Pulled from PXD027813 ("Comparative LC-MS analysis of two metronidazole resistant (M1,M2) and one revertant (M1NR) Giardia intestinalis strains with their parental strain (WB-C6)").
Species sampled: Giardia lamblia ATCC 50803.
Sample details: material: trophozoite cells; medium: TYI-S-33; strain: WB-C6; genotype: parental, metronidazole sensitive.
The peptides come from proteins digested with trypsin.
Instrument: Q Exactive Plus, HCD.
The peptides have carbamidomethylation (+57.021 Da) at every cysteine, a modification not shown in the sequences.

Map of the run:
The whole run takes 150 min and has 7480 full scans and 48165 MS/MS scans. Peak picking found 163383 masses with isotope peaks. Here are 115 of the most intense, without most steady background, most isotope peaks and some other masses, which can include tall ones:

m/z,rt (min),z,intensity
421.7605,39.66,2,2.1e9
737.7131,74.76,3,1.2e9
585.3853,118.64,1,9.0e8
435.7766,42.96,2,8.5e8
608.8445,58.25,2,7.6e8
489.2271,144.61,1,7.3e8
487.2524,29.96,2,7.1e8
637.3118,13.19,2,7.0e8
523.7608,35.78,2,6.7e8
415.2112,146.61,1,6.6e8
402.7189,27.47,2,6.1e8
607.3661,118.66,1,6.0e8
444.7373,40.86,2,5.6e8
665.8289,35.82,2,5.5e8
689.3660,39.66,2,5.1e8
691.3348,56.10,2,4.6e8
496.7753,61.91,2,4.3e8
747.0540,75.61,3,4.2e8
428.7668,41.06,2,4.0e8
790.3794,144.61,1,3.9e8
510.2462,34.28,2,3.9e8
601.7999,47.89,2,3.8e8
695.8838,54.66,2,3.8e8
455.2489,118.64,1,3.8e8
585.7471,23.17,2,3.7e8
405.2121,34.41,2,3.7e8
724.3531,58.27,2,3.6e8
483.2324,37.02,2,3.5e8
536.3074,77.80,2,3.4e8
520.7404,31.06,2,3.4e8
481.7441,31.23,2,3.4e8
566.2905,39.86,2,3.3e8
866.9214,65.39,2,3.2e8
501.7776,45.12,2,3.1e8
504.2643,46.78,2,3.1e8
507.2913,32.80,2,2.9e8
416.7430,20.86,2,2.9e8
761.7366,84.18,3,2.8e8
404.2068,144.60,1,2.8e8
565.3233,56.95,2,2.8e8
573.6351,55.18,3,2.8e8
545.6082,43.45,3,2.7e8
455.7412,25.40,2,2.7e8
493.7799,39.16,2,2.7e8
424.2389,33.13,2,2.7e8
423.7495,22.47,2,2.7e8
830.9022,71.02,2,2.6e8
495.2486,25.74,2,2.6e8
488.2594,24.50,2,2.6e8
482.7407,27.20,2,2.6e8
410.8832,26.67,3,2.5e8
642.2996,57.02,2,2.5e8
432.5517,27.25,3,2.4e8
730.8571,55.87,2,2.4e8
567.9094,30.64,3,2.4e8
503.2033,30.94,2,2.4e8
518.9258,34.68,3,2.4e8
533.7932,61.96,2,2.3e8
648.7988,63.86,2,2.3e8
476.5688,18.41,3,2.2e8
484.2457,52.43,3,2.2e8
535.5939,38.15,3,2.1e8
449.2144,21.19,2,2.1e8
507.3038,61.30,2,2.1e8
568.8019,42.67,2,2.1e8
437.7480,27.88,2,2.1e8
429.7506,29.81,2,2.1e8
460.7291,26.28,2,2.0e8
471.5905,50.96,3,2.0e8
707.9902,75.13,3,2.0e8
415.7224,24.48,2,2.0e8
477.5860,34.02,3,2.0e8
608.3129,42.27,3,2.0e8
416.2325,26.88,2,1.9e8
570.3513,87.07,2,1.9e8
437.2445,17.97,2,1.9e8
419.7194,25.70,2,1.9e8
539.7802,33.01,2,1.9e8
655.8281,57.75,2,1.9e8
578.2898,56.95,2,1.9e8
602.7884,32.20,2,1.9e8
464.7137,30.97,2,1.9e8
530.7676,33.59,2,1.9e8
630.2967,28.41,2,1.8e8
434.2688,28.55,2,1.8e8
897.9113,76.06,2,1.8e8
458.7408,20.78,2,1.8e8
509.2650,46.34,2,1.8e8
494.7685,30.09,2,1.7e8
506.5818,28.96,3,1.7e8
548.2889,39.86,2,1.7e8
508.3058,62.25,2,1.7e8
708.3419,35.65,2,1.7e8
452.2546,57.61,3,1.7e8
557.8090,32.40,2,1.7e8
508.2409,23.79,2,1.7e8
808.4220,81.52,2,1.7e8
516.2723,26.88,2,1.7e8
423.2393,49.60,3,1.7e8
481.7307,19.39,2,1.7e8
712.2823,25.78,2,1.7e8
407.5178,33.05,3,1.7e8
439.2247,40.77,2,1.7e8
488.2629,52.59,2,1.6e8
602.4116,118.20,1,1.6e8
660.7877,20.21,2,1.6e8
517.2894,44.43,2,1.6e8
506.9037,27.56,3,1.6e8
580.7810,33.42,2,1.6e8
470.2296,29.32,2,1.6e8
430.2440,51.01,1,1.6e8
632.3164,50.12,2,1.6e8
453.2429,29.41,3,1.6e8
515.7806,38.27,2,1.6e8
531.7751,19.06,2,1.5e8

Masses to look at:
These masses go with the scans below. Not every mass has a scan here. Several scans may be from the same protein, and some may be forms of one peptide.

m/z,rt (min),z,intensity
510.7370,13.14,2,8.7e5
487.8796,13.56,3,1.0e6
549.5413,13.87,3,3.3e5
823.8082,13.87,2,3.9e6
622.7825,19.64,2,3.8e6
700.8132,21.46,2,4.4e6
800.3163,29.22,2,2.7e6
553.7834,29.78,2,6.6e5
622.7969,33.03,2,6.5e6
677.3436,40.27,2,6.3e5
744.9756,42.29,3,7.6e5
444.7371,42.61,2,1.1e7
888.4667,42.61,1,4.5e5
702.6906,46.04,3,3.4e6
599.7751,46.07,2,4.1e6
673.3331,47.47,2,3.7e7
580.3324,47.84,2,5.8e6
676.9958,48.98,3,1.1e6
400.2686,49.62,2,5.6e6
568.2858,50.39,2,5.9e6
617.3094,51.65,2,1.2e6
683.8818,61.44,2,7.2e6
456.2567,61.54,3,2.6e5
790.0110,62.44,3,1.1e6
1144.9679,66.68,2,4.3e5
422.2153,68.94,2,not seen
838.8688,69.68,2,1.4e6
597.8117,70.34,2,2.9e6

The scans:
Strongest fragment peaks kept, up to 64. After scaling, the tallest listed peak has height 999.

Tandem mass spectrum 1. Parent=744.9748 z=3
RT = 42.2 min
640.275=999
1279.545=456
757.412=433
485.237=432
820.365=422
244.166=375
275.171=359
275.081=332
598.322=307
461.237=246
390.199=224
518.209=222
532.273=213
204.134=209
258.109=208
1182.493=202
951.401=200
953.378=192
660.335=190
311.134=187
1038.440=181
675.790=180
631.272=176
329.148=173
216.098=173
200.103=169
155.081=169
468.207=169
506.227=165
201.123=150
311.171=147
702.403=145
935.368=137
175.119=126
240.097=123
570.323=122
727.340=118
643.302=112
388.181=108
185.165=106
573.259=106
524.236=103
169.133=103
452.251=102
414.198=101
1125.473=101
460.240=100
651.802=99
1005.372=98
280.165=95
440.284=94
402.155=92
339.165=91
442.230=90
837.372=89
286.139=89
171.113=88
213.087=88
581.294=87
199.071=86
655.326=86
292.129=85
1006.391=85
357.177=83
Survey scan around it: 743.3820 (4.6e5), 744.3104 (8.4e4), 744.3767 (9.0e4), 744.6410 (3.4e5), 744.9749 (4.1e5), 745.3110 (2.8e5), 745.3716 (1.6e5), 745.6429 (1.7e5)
Proposed peptides:
1. GGCYQTSQAPGSSMCQAADAGK isolated at M+1 [0.99]
Protein: VSP (GL50803_00137612, A0A644EXU2)
What each peak is:
640.275	y13^2
1279.545	y13
820.365	y8
275.171	y3
275.081	b3
461.237	y5
390.199	y4
532.273	y6
204.134	y2
258.109	AAD internal
1182.493	y12
951.401	y9
953.378	b9
660.335	y7
1038.440	y10
675.790	y14^2
631.272	y13-18^2
329.148	PGSS internal
216.098	SQ internal
200.103	QA internal
155.081	PG internal
935.368	b9-18
643.302	y7-17
388.181	TSQA internal
1125.473	y11
292.129	YQ internal

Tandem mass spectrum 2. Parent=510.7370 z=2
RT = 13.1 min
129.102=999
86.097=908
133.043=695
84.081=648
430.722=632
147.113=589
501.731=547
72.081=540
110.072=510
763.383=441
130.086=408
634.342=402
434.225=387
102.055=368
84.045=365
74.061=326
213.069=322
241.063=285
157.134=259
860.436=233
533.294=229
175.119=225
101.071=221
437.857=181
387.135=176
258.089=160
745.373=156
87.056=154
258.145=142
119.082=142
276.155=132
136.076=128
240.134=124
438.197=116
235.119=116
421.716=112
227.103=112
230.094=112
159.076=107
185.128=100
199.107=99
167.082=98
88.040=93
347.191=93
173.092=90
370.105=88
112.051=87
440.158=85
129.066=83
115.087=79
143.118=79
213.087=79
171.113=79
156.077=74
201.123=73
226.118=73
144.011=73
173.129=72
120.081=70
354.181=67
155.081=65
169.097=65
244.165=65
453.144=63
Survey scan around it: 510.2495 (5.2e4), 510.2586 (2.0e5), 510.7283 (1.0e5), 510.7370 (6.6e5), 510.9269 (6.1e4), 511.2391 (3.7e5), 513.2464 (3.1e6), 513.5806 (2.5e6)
Proposed peptides:
1. CPETVSAEK [0.99]
Protein: VSP (GL50803_00137612, A0A644EXU2)
What each peak is:
129.102	y1-18
133.043	a1
84.081	imm(K-17)
430.722	y8^2
147.113	y1
501.731	precursor-18^2
72.081	imm(V)
763.383	y7
130.086	y1-17
634.342	y6
434.225	y4
102.055	imm(E)
84.045	imm(E-18)
74.061	imm(T)
860.436	y8
533.294	y5
387.135	b3
258.089	b2
745.373	y7-18
258.145	y2-18
276.155	y2
421.716	y8-18^2
227.103	PE internal
230.094	a2
159.076	SA internal
199.107	PE-28 internal
347.191	y3
201.123	TV internal
173.129	TV-28 internal

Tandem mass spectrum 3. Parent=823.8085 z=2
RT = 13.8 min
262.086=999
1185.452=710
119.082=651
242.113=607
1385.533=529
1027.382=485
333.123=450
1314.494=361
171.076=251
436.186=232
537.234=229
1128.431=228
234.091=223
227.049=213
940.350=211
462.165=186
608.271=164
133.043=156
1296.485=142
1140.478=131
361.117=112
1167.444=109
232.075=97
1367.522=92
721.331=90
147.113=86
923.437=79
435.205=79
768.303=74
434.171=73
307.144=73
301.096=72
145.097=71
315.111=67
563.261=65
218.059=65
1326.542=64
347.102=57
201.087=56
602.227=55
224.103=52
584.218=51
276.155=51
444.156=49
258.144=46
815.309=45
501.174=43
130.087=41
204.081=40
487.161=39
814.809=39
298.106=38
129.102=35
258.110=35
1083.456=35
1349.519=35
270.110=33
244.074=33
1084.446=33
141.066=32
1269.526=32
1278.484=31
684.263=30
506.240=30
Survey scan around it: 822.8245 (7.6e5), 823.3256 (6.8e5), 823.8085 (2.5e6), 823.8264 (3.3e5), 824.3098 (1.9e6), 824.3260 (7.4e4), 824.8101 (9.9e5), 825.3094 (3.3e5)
Proposed peptides:
1. TCAEGTSDGCATCEK [0.99]
Protein: VSP (GL50803_00137612, A0A644EXU2)
What each peak is:
262.086	b2
1185.452	y11
1385.533	y13
1027.382	y9
333.123	b3
1314.494	y12
436.186	y3
537.234	y4
1128.431	y10
234.091	a2
940.350	y8
462.165	b4
608.271	y5
133.043	imm(C(cam))
1296.485	y12-18
361.117	CAE internal
1167.444	y11-18
232.075	CA internal
1367.522	y13-18
147.113	y1
768.303	y6
434.171	a4
315.111	b3-18
218.059	GC internal
201.087	AE internal
602.227	b6-18
584.218	y11-18^2
276.155	y2
444.156	b4-18
258.144	y2-18
815.309	precursor-18^2+i
501.174	b5-18
130.087	y1-17
204.081	CA-28 internal
814.809	precursor-18^2
129.102	y1-18
258.110	AEG internal
244.074	b2-18
684.263	y13-18^2
Likely co-fragmented peptide: GTCGEGCTTGTGAGACK (2+), giving y2 307.144, y4 435.205, y5 506.240, y6 563.261, y8 721.331, y11 1083.456, y12 1140.478, y13 1269.526, y14 1326.542

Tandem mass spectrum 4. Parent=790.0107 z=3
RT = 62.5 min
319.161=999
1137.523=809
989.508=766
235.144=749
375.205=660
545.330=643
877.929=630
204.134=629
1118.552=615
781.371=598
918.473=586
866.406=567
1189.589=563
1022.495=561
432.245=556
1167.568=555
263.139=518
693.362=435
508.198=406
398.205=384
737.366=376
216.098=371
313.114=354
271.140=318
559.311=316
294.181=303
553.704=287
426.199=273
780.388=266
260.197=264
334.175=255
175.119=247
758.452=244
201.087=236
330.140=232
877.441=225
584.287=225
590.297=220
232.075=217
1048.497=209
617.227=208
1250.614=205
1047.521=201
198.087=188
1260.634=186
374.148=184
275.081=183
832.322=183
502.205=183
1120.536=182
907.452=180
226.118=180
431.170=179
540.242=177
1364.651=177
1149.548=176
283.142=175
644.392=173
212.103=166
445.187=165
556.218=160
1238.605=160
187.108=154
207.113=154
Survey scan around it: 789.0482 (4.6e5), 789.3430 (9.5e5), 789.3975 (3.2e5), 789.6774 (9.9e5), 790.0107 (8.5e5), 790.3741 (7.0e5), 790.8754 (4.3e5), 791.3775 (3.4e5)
Proposed peptides:
1. AAQCADNTNCAAEACNVLIDGK isolated at M+2 [0.98]
Protein: VSP (GL50803_00137612, A0A644EXU2)
What each peak is:
319.161	y3
989.508	y9
545.330	y5
204.134	y2
1118.552	y10
918.473	y8
1189.589	y11
432.245	y4
271.140	b3
330.140	NTN internal
617.227	b6
1260.634	y12
374.148	CNV internal
832.322	b8
502.205	b5
431.170	b4
644.392	y6
445.187	ACNV internal
187.108	y2-17

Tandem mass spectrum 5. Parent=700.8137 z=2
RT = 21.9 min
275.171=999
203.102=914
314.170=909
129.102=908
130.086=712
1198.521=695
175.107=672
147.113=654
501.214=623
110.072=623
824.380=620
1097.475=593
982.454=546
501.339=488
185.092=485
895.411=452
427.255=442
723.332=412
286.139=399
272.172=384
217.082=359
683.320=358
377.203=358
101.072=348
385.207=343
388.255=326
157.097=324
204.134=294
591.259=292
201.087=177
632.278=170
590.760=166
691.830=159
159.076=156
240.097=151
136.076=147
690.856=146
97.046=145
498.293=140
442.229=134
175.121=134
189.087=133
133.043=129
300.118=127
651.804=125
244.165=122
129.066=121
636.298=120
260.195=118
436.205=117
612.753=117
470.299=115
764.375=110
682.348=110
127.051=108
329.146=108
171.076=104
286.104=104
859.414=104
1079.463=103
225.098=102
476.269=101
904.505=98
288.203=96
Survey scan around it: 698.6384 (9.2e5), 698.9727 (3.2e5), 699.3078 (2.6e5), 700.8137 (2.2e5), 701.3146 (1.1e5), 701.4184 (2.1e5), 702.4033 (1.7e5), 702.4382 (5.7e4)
Proposed peptides:
1. TTTDSATSCVTEK [0.99]
Protein: VSP (GL50803_00137612, A0A644EXU2)
What each peak is:
203.102	b2
129.102	y1-18
130.086	y1-17
1198.521	y11
175.107	a2
147.113	y1
824.380	y7
1097.475	y10
982.454	y9
185.092	b2-18
895.411	y8
723.332	y6
286.139	b3-18
217.082	TD internal
377.203	y3
591.259	y11-17^2
590.760	y11-18^2
159.076	SA internal
189.087	TS internal
133.043	imm(C(cam))
636.298	y5
171.076	TS-18 internal
1079.463	y10-18
476.269	y4

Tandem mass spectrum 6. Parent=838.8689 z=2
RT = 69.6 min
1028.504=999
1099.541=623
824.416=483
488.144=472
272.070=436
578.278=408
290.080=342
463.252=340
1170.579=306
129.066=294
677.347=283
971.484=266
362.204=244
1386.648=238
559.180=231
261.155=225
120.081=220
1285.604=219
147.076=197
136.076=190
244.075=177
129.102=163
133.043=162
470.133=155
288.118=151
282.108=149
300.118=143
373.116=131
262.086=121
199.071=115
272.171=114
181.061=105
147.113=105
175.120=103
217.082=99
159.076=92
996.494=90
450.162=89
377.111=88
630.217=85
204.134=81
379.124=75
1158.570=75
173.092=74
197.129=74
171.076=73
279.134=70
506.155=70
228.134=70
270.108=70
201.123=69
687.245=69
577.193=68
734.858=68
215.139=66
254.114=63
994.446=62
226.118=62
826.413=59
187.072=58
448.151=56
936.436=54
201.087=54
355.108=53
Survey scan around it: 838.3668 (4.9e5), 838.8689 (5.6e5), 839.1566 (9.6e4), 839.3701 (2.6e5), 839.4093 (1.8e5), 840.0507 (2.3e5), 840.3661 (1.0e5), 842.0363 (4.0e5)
Proposed peptides:
1. ECTDAAGFFVDTTGGK isolated at M+1 [0.99]
Protein: VSP (GL50803_00137612, A0A644EXU2)
What each peak is:
1028.504	y10
1099.541	y11
824.416	y8
488.144	b4-18
272.070	b2-18
578.278	y6
290.080	b2
463.252	y5
1170.579	y12
129.066	AG internal
677.347	y7
971.484	y9
362.204	y4
1386.648	y14
559.180	b5-18
261.155	y3
120.081	imm(F)
1285.604	y13
129.102	y1-18
133.043	imm(C(cam))
288.118	TDA internal
373.116	b3-18
262.086	a2
199.071	TD-18 internal
147.113	y1
217.082	TD internal
159.076	TG internal
377.111	CTD internal
630.217	b6-18
204.134	y2
506.155	b4
270.108	TDA-18 internal
687.245	b7-18
577.193	b5
187.072	DA internal
448.151	CTDA internal

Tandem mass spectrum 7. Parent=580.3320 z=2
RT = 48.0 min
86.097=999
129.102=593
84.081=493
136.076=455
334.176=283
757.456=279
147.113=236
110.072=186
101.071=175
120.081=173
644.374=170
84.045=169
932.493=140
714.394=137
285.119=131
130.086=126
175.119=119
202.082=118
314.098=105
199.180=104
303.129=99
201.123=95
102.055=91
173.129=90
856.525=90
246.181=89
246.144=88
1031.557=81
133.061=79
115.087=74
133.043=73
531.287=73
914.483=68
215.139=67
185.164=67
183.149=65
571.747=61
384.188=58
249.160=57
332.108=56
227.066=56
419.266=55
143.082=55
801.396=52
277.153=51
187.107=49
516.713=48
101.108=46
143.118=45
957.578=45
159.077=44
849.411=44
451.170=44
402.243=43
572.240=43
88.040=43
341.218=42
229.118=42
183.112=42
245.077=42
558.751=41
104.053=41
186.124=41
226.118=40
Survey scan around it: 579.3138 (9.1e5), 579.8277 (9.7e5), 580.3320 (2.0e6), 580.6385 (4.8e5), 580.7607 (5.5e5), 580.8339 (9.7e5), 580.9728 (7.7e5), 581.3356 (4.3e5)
Proposed peptides:
1. KVDDLTEIVK [0.99]
Protein: Uncharacterized protein (GL50803_005890, A8BKU5)
What each peak is:
86.097	imm(L/I)
129.102	y1-18
84.081	imm(K-17)
147.113	y1
84.045	imm(E-18)
932.493	y8
130.086	y1-17
102.055	imm(E)
246.181	y2
1031.557	y9
914.483	b8
801.396	b7
277.153	b5-18^2
101.108	a1
88.040	imm(D)

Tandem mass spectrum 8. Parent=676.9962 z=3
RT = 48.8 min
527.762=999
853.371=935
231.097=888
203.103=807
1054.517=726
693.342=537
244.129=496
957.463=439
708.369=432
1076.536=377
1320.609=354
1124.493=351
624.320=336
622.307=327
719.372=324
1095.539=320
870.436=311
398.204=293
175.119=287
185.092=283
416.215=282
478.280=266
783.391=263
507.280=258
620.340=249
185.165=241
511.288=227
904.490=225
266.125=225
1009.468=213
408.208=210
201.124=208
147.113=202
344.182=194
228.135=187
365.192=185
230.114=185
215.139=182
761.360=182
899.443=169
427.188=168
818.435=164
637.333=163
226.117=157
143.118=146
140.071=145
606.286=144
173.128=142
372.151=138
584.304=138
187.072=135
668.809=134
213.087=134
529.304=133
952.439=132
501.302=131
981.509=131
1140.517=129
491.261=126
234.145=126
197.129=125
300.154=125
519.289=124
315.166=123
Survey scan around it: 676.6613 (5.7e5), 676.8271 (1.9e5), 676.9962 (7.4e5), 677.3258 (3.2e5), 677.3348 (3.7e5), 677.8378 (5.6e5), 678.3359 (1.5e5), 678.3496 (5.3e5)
Proposed peptides:
1. TELVGHAPVN[+0.9840]GVCADVSSSK isolated at M+1 [0.90]
Protein: VSP (GL50803_00137612, A0A644EXU2)
What each peak is:
853.371	y8
231.097	b2
203.103	a2
693.342	y7
708.369	b7
1076.536	b11
1320.609	y13
1124.493	y11
622.307	y6
507.280	y5
904.490	b9
266.125	GHA internal
1009.468	y10
408.208	y4
147.113	y1
344.182	b3
365.192	VGHA internal
761.360	b15^2
899.443	y18^2
427.188	y8^2
637.333	b6
187.072	AD internal
213.087	b2-18
952.439	y9
234.145	y2
197.129	PV internal

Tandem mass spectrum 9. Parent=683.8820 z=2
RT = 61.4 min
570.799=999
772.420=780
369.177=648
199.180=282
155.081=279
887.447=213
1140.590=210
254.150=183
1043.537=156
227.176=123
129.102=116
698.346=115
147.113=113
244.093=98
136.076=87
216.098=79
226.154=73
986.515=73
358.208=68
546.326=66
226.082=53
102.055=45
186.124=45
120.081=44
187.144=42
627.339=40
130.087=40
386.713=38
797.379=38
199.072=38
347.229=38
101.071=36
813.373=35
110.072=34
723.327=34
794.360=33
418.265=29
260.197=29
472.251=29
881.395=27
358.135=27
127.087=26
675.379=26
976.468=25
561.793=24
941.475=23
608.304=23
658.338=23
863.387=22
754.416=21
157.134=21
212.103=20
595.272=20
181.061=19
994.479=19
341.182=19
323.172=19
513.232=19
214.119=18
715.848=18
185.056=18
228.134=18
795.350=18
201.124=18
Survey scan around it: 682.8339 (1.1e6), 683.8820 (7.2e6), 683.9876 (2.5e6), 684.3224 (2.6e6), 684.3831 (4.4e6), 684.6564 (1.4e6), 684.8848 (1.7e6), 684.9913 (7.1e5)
Proposed peptides:
1. ILPGVDPEGAASIK [0.99]
Protein: Phospholipase B-like (GL50803_0017277, A8B5H1)
What each peak is:
570.799	y12^2
772.420	y8
369.177	PGVD internal
199.180	a2
155.081	PG internal
887.447	y9
1140.590	y12
254.150	PGV internal
1043.537	y11
227.176	b2
129.102	y1-18
147.113	y1
986.515	y10
546.326	y6
102.055	imm(E)
627.339	y13^2
130.087	y1-17
386.713	y8^2
347.229	y3
418.265	y4
260.197	y2
127.087	PG-28 internal
561.793	y12-18^2
658.338	y7-17
754.416	y8-18
595.272	PGVDPE internal
513.232	PEGAAS internal
201.124	SI internal

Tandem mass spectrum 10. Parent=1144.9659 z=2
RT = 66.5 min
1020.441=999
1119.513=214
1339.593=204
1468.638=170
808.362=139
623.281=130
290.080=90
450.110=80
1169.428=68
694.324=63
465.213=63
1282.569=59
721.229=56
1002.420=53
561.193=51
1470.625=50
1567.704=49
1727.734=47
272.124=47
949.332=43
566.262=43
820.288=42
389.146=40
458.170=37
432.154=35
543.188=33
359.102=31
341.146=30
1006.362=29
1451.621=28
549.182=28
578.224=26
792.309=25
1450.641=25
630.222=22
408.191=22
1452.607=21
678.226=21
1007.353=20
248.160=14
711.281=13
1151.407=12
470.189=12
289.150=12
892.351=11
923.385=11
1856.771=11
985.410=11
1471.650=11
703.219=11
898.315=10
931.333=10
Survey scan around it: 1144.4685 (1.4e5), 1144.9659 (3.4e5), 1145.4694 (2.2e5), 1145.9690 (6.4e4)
Proposed peptides:
1. DGVCECVEGYVPDNAGTGCTK isolated at M+1 [0.99]
Protein: VSP (GL50803_00137612, A0A644EXU2)
What each peak is:
1020.441	y10
1119.513	y11
1339.593	y13
1468.638	y14
808.362	y8
623.281	y6
290.080	CE internal
450.110	CEC internal
1169.428	b10
694.324	y7
465.213	y4
1282.569	y12
721.229	b6
1002.420	y10-18
561.193	b5
1567.704	y15
1727.734	y16
272.124	b3
949.332	b8
566.262	y5
820.288	b7
389.146	VCE internal
432.154	b4
543.188	b5-18
1006.362	b9
1451.621	y14-17
549.182	VCEC internal
1450.641	y14-18
408.191	y3
248.160	y2
1151.407	b10-18
923.385	y9
1856.771	y17
703.219	b6-18
931.333	b8-18

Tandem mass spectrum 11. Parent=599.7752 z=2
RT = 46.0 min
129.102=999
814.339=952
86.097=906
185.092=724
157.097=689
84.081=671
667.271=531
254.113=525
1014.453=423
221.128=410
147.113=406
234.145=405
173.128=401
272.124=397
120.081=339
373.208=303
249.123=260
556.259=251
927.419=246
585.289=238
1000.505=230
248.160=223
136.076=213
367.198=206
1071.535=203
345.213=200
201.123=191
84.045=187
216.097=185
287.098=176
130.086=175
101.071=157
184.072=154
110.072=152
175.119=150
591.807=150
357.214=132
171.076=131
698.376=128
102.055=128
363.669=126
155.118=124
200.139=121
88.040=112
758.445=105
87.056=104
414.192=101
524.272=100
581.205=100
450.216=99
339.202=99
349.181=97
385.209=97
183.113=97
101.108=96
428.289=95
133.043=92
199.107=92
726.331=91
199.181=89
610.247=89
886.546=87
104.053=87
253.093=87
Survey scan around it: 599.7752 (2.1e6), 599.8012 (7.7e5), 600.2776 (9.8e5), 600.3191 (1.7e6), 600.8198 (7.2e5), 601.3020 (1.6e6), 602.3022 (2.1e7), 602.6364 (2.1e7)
Proposed peptides:
1. SPSIFGCTDSK [0.99]
Protein: Phospholipase B-like (GL50803_0017277, A8B5H1)
What each peak is:
129.102	y1-18
814.339	y7
86.097	imm(L/I)
185.092	b2
157.097	a2
84.081	imm(K-17)
667.271	y6
254.113	b3-18
1014.453	y9
147.113	y1
234.145	y2
173.128	SI-28 internal
272.124	b3
120.081	imm(F)
556.259	y10^2
927.419	y8
367.198	b4-18
201.123	SI internal
130.086	y1-17
357.214	a4
88.040	imm(D)
450.216	y4
385.209	b4
183.113	SI-18 internal
101.108	imm(K)
133.043	imm(C(cam))
610.247	y5

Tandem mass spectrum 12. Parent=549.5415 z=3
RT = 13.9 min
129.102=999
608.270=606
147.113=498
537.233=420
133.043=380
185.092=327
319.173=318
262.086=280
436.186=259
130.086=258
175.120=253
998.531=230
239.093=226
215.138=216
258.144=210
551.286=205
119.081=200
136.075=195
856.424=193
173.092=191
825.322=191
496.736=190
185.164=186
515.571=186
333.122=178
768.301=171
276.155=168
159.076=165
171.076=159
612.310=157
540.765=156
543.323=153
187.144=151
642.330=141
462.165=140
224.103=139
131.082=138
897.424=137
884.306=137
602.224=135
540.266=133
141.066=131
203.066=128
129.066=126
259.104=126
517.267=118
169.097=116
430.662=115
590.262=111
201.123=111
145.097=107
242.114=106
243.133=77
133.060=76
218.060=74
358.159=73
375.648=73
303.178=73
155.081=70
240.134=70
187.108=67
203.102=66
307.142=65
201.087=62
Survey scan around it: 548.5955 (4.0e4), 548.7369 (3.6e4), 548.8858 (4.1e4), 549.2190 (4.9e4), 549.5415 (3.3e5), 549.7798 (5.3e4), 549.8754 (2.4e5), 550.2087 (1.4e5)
Same neutral mass as scan 3, at another charge and at about the same time. The peaks in common include scan 3's b3, b4, y1, y2, y3, y4, y5 and y6.
Proposed peptides:
1. TCAEGTSDGCATCEK [0.99]
Protein: VSP (GL50803_00137612, A0A644EXU2)
What each peak is:
129.102	y1-18
608.270	y5
147.113	y1
537.233	y4
133.043	imm(C(cam))
262.086	b2
436.186	y3
130.086	y1-17
258.144	y2-18
825.322	y7
333.122	b3
768.301	y6
276.155	y2
462.165	b4
602.224	b6-18
590.262	y5-18
375.648	y6-18^2

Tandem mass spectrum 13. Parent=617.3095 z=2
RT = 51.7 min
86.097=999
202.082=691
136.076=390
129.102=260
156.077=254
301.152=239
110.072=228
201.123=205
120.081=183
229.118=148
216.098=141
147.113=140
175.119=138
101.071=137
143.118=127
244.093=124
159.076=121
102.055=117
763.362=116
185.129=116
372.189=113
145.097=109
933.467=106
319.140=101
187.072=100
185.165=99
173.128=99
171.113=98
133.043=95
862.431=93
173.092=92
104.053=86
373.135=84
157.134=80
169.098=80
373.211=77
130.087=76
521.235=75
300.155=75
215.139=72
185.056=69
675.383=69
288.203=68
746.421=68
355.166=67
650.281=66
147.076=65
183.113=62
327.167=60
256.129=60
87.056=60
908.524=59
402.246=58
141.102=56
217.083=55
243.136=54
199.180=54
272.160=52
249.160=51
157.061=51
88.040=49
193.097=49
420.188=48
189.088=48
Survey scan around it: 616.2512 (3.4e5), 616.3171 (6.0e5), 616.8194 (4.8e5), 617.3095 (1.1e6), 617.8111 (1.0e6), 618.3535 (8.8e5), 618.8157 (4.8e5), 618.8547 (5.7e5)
Proposed peptides:
1. SNVAVLETTYH [0.99]
Protein: Phospholipase B-like (GL50803_0017277, A8B5H1)
What each peak is:
86.097	imm(L/I)
202.082	b2
136.076	imm(Y)
156.077	y1
301.152	b3
110.072	imm(H)
143.118	VA-28 internal
102.055	imm(E)
763.362	y6
372.189	b4
933.467	y8
319.140	y2
171.113	VA internal
862.431	y7
521.235	y4
215.139	LE-28 internal
185.056	b2-17
650.281	y5
87.056	imm(N)
243.136	LE internal
420.188	y3

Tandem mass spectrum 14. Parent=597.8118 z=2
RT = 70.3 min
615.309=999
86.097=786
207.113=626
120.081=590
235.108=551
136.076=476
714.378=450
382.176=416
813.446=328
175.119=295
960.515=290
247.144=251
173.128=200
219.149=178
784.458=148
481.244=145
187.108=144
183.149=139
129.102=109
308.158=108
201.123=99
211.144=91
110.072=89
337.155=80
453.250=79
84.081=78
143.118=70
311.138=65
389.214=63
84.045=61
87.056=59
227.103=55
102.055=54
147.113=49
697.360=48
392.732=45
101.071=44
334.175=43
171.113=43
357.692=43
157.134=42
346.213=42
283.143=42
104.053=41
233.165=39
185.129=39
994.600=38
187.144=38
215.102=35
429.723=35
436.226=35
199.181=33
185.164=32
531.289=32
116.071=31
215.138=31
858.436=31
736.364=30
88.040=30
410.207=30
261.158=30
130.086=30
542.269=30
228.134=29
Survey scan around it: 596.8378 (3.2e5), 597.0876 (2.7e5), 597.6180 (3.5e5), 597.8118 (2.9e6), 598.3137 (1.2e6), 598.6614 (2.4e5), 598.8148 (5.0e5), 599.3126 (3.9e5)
Proposed peptides:
1. AYFVVPEVDR [0.99]
Protein: VSP (GL50803_00137612, A0A644EXU2)
What each peak is:
615.309	y5
207.113	a2
120.081	imm(F)
235.108	b2
136.076	imm(Y)
714.378	y6
382.176	b3
813.446	y7
175.119	y1
960.515	y8
247.144	FV internal
219.149	FV-28 internal
481.244	b4
187.108	VD-28 internal
308.158	y5^2
453.250	a4
311.138	YF internal
389.214	y3
84.045	imm(E-18)
227.103	PE internal
102.055	imm(E)
357.692	y6^2
346.213	FVV internal
283.143	YF-28 internal
215.102	VD internal
88.040	imm(D)
410.207	YFV internal

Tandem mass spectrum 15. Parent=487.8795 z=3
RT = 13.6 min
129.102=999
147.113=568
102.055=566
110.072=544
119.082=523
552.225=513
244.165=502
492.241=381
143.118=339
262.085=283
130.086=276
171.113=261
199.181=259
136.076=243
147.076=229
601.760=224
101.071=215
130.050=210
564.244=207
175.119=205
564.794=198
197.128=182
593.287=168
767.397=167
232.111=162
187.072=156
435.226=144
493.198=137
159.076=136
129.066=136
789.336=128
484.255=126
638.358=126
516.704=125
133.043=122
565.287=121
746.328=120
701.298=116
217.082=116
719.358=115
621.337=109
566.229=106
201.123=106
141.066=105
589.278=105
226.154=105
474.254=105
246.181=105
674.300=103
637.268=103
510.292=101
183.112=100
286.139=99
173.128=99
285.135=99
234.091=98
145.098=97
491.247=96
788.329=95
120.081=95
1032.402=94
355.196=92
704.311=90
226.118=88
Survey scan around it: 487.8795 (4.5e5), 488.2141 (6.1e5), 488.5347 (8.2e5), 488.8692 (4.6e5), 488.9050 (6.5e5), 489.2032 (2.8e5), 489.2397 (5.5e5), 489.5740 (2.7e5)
Proposed peptides:
1. NGNTHYADDTEPK [0.99]
Protein: VSP (GL50803_00137612, A0A644EXU2)
What each peak is:
129.102	y1-18
147.113	y1
102.055	imm(E)
110.072	imm(H)
244.165	y2
130.086	y1-17
136.076	imm(Y)
589.278	y5
226.154	y2-18
474.254	y4
674.300	y12^2
637.268	y11-17^2
286.139	y5-18^2
355.196	y3-18
704.311	y6

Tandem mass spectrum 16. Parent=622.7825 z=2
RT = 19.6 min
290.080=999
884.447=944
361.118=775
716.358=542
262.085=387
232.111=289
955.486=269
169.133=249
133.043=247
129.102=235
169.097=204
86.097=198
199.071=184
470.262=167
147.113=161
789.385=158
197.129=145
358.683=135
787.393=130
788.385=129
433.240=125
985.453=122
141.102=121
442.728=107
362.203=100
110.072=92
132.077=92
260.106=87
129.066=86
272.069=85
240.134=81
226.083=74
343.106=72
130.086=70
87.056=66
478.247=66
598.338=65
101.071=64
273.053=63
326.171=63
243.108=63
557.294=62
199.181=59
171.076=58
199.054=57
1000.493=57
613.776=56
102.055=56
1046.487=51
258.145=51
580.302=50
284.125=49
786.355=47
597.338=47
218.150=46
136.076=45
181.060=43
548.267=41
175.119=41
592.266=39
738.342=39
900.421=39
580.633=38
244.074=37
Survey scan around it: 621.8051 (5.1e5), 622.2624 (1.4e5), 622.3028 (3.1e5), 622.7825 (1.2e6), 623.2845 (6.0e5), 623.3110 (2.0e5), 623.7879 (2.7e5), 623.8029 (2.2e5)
Proposed peptides:
1. CEAPAPADASGAK [0.99]
Protein: VSP (GL50803_00137612, A0A644EXU2)
What each peak is:
290.080	b2
884.447	y10
361.118	b3
716.358	y8
262.085	a2
955.486	y11
133.043	a1
129.102	y1-18
169.097	AP internal
147.113	y1
358.683	y8^2
787.393	y9
433.240	y5
141.102	AP-28 internal
442.728	y10^2
362.203	y4
129.066	GA internal
272.069	b2-18
240.134	APA internal
343.106	b3-18
130.086	y1-17
478.247	y11^2
101.071	GA-28 internal
613.776	precursor-18^2
102.055	imm(E)
258.145	y3-17
284.125	PAD internal
218.150	y2
548.267	y6

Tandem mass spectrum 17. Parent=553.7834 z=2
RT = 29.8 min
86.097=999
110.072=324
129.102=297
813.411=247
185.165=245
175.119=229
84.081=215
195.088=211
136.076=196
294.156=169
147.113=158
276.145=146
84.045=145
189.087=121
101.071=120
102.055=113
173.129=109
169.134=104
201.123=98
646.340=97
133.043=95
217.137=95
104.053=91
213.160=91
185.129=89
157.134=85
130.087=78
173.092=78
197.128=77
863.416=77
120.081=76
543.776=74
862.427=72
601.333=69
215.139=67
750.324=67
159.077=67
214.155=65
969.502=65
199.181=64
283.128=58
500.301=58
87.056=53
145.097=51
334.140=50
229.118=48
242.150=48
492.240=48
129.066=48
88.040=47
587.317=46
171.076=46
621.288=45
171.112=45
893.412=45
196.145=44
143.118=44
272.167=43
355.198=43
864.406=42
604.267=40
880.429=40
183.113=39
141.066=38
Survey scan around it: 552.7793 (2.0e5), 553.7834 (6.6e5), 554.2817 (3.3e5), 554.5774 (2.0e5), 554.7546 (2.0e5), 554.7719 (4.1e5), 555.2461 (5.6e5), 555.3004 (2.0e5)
Proposed peptides:
1. HGVPDTLPDR [0.99]
Protein: Phospholipase B-like (GL50803_0017277, A8B5H1)
What each peak is:
86.097	imm(L/I)
110.072	imm(H)
813.411	y7
175.119	y1
195.088	b2
294.156	b3
276.145	b3-18
601.333	y5
969.502	y9
88.040	imm(D)

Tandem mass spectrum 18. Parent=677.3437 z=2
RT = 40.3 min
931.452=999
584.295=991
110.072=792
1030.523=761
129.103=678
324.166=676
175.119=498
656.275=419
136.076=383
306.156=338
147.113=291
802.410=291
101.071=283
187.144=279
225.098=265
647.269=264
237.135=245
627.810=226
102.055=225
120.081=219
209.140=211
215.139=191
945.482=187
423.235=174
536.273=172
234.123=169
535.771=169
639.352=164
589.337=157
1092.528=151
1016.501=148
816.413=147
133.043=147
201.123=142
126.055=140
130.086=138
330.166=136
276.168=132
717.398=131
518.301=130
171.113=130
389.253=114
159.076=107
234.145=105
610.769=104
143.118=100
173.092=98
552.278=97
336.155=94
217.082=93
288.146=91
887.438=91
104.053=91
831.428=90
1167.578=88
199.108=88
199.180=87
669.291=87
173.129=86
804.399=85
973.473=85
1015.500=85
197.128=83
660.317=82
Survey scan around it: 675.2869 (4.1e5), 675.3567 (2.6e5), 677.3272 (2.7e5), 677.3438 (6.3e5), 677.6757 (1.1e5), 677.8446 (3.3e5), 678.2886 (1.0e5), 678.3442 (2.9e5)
Proposed peptides:
1. VSHVEYYSITR [0.99]
Protein: Phospholipase B-like (GL50803_0017277, A8B5H1)
What each peak is:
931.452	y7
584.295	y9^2
110.072	imm(H)
1030.523	y8
324.166	b3
175.119	y1
136.076	imm(Y)
306.156	b3-18
802.410	y6
187.144	IT-28 internal
225.098	SH internal
237.135	HV internal
627.810	y10^2
102.055	imm(E)
209.140	HV-28 internal
215.139	IT internal
423.235	b4
639.352	y5
201.123	SI internal
276.168	y2
389.253	y3
552.278	b5
1167.578	y9
173.129	SI-28 internal
197.128	IT-18 internal

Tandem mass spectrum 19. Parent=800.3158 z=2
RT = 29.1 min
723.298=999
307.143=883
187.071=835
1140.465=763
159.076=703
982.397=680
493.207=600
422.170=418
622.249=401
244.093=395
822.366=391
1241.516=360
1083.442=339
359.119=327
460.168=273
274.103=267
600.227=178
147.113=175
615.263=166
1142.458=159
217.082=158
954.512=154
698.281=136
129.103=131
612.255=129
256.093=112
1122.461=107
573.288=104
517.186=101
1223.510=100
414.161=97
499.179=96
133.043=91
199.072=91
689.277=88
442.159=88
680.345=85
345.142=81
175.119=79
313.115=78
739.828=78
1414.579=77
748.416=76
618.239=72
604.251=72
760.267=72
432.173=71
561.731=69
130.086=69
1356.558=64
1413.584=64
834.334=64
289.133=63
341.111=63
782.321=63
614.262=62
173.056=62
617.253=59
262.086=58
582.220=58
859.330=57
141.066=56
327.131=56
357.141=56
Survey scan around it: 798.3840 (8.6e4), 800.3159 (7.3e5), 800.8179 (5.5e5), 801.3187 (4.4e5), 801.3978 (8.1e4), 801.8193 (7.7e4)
Proposed peptides:
1. DAGDTGTCVTEADCK [0.99]
Protein: VSP (GL50803_00137612, A0A644EXU2)
What each peak is:
723.298	y6
307.143	y2
187.071	b2
1140.465	y10
159.076	a2
982.397	y8
493.207	y4
422.170	y3
622.249	y5
244.093	b3
822.366	y7
1241.516	y11
1083.442	y9
359.119	b4
460.168	b5
274.103	GDT internal
600.227	b7-18
147.113	y1
217.082	DT internal
698.281	y13-18^2
129.103	y1-18
612.255	y11-18^2
256.093	GDT-18 internal
1122.461	y10-18
517.186	b6
1223.510	y11-18
499.179	b6-18
133.043	imm(C(cam))
199.072	DT-18 internal
442.159	b5-18
345.142	AGDT internal
618.239	b7
432.173	a5
561.731	y10-18^2
130.086	y1-17
289.133	y2-18
341.111	b4-18
173.056	GD internal
262.086	TC internal
859.330	b9-18

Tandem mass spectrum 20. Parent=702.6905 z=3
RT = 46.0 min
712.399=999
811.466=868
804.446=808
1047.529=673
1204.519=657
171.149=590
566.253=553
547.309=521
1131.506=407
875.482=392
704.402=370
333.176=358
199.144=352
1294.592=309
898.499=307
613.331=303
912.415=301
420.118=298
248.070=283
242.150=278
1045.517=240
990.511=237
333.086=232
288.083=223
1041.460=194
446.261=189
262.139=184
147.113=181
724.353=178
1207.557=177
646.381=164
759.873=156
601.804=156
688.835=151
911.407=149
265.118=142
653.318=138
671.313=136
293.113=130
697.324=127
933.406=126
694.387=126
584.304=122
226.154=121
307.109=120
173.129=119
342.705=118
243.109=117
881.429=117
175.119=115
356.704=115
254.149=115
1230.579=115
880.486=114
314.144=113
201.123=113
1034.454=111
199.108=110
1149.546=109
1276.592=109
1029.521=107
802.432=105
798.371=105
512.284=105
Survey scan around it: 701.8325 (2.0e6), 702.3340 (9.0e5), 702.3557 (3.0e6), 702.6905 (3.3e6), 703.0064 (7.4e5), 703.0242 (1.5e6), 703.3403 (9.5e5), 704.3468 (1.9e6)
Proposed peptides:
1. KPTGQTVVSCGDATGVTLADK isolated at M+1 [0.99]
Protein: VSP (GL50803_00137612, A0A644EXU2)
What each peak is:
712.399	b7
811.466	b8
804.446	y8
1047.529	y11
171.149	VV-28 internal
547.309	y5
875.482	y9
333.176	y3
199.144	VV internal
1294.592	y13
898.499	b9
613.331	b6
420.118	SCGD internal
248.070	SC internal
990.511	y10
333.086	CGD internal
446.261	y4
262.139	y2
147.113	y1
1207.557	y12
646.381	y6
694.387	b7-18
584.304	PTGQTV internal
226.154	b2
173.129	TV-28 internal
356.704	b7^2
1230.579	b12
880.486	b9-18
201.123	TV internal
199.108	PT internal
1276.592	y13-18
1029.521	y11-18
512.284	b5

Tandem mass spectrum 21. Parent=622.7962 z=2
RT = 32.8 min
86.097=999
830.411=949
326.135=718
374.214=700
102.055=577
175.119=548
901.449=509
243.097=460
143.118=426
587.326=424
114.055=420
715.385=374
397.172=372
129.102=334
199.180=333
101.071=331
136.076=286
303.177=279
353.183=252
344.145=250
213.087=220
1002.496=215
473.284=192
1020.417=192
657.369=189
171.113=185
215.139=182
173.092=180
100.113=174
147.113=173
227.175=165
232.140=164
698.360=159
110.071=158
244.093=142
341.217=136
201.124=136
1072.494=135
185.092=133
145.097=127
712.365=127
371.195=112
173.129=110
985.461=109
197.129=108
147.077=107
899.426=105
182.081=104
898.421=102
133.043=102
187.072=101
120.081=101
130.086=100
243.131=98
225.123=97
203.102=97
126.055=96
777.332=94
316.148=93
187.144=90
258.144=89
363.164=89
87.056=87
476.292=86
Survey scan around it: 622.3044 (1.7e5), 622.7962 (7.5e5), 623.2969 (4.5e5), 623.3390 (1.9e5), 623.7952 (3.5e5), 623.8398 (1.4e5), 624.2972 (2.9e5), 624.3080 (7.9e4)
Proposed peptides:
1. [+42.0106]-AETADQNVAQR [0.99]
Protein: Uncharacterized protein (GL50803_005890, A8BKU5)
What each peak is:
830.411	y7
326.135	b3-18
374.214	y3
102.055	imm(E)
175.119	y1
901.449	y8
243.097	b2
587.326	y5
114.055	b1
715.385	y6
397.172	b4-18
101.071	imm(Q)
303.177	y2
344.145	b3
1002.496	y9
473.284	y4
173.092	TA internal
698.360	y6-17
244.093	DQ internal
145.097	TA-28 internal
985.461	y9-17
187.072	AD internal
316.148	a3
87.056	imm(N)
Likely co-fragmented peptide: GISSGESTSYVR (2+), giving b2 171.113, b3 258.144, y6 712.365, y8 898.421, y10 1072.494

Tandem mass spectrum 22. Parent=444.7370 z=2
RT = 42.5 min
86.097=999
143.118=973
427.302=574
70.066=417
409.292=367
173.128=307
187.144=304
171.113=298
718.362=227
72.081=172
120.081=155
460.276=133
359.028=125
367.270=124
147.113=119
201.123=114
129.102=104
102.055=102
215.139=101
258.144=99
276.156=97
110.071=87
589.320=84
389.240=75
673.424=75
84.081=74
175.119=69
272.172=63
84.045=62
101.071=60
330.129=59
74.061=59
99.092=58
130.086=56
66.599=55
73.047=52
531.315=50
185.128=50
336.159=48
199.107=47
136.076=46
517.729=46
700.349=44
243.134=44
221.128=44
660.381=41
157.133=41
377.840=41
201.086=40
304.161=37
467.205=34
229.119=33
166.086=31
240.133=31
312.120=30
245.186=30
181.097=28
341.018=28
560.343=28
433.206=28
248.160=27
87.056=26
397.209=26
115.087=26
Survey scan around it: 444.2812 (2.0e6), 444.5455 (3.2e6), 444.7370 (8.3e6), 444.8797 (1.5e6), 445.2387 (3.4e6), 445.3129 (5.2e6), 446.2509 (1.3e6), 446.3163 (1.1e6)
Proposed peptides:
1. GLEEALEK [0.99]
Protein: Uncharacterized protein (GL50803_005890, A8BKU5)
What each peak is:
86.097	imm(L/I)
143.118	a2
171.113	b2
718.362	y6
460.276	y4
147.113	y1
129.102	y1-18
102.055	imm(E)
215.139	LE-28 internal
258.144	y2-18
276.156	y2
589.320	y5
389.240	y3
84.081	imm(K-17)
84.045	imm(E-18)
330.129	EEA internal
130.086	y1-17
185.128	AL internal
700.349	y6-18
243.134	LE internal
157.133	AL-28 internal
201.086	EA internal
312.120	EEA-18 internal

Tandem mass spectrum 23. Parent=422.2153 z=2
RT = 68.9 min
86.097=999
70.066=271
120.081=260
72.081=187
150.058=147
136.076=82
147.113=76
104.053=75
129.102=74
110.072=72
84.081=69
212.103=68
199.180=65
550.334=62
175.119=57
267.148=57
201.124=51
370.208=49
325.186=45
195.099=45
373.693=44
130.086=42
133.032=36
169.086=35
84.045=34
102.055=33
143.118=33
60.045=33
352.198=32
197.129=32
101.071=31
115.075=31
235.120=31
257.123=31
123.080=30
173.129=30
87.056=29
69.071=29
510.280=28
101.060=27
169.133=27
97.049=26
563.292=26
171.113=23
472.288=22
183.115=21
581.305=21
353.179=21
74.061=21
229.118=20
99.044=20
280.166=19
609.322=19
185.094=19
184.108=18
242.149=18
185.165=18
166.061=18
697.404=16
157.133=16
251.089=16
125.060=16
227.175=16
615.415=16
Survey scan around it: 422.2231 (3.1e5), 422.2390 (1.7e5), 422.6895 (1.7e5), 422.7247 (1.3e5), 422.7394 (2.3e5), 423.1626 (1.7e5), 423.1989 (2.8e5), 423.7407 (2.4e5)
Proposed peptides: no reliable match

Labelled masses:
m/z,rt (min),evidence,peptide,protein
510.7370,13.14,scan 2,CPETVSAEK,VSP (A0A644EXU2)
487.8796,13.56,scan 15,NGNTHYADDTEPK,VSP (A0A644EXU2)
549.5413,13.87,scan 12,TCAEGTSDGCATCEK,VSP (A0A644EXU2)
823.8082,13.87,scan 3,TCAEGTSDGCATCEK,VSP (A0A644EXU2)
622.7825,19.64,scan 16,CEAPAPADASGAK,VSP (A0A644EXU2)
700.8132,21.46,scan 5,TTTDSATSCVTEK,VSP (A0A644EXU2)
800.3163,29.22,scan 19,DAGDTGTCVTEADCK,VSP (A0A644EXU2)
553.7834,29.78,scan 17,HGVPDTLPDR,Phospholipase B-like (A8B5H1)
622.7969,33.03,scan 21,[+42.0106]-AETADQNVAQR,Uncharacterized protein (A8BKU5)
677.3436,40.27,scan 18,VSHVEYYSITR,Phospholipase B-like (A8B5H1)
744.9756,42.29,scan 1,GGCYQTSQAPGSSMCQAADAGK isolated at M+1,VSP (A0A644EXU2)
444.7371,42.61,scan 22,GLEEALEK,Uncharacterized protein (A8BKU5)
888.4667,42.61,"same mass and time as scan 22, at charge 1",GLEEALEK,Uncharacterized protein (A8BKU5)
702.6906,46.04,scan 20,KPTGQTVVSCGDATGVTLADK isolated at M+1,VSP (A0A644EXU2)
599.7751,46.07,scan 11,SPSIFGCTDSK,Phospholipase B-like (A8B5H1)
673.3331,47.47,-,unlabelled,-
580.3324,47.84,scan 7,KVDDLTEIVK,Uncharacterized protein (A8BKU5)
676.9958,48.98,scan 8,TELVGHAPVN[+0.9840]GVCADVSSSK isolated at M+1,VSP (A0A644EXU2)
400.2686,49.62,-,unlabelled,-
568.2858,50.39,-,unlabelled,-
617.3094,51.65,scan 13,SNVAVLETTYH,Phospholipase B-like (A8B5H1)
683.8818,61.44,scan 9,ILPGVDPEGAASIK,Phospholipase B-like (A8B5H1)
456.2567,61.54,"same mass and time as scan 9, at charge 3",ILPGVDPEGAASIK,Phospholipase B-like (A8B5H1)
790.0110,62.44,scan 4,AAQCADNTNCAAEACNVLIDGK isolated at M+2,VSP (A0A644EXU2)
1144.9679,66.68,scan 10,DGVCECVEGYVPDNAGTGCTK isolated at M+1,VSP (A0A644EXU2)
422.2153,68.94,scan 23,unlabelled,-
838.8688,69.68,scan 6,ECTDAAGFFVDTTGGK isolated at M+1,VSP (A0A644EXU2)
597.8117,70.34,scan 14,AYFVVPEVDR,VSP (A0A644EXU2)

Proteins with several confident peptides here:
- Scans 1, 2, 3, 4, 5, 6, 8, 10, 12, 14, 15, 16, 19 and 20: 13 peptides of VSP (GL50803_00137612, A0A644EXU2). These scans cover residues 24-45, 53-72, 95-116, 125-155, 166-178, 193-221, 253-280, 284-298 and 326-355 of its 732 residues.
- Scans 7, 21 and 22: 3 peptides of Uncharacterized protein (GL50803_005890, A8BKU5). These scans cover residues 2-12, 19-28 and 76-83 of its 106 residues.
- Scans 9, 11, 13, 17 and 18: 5 peptides of Phospholipase B-like (GL50803_0017277, A8B5H1). These scans cover residues 16-26, 30-43, 281-291, 491-501 and 541-550 of its 568 residues.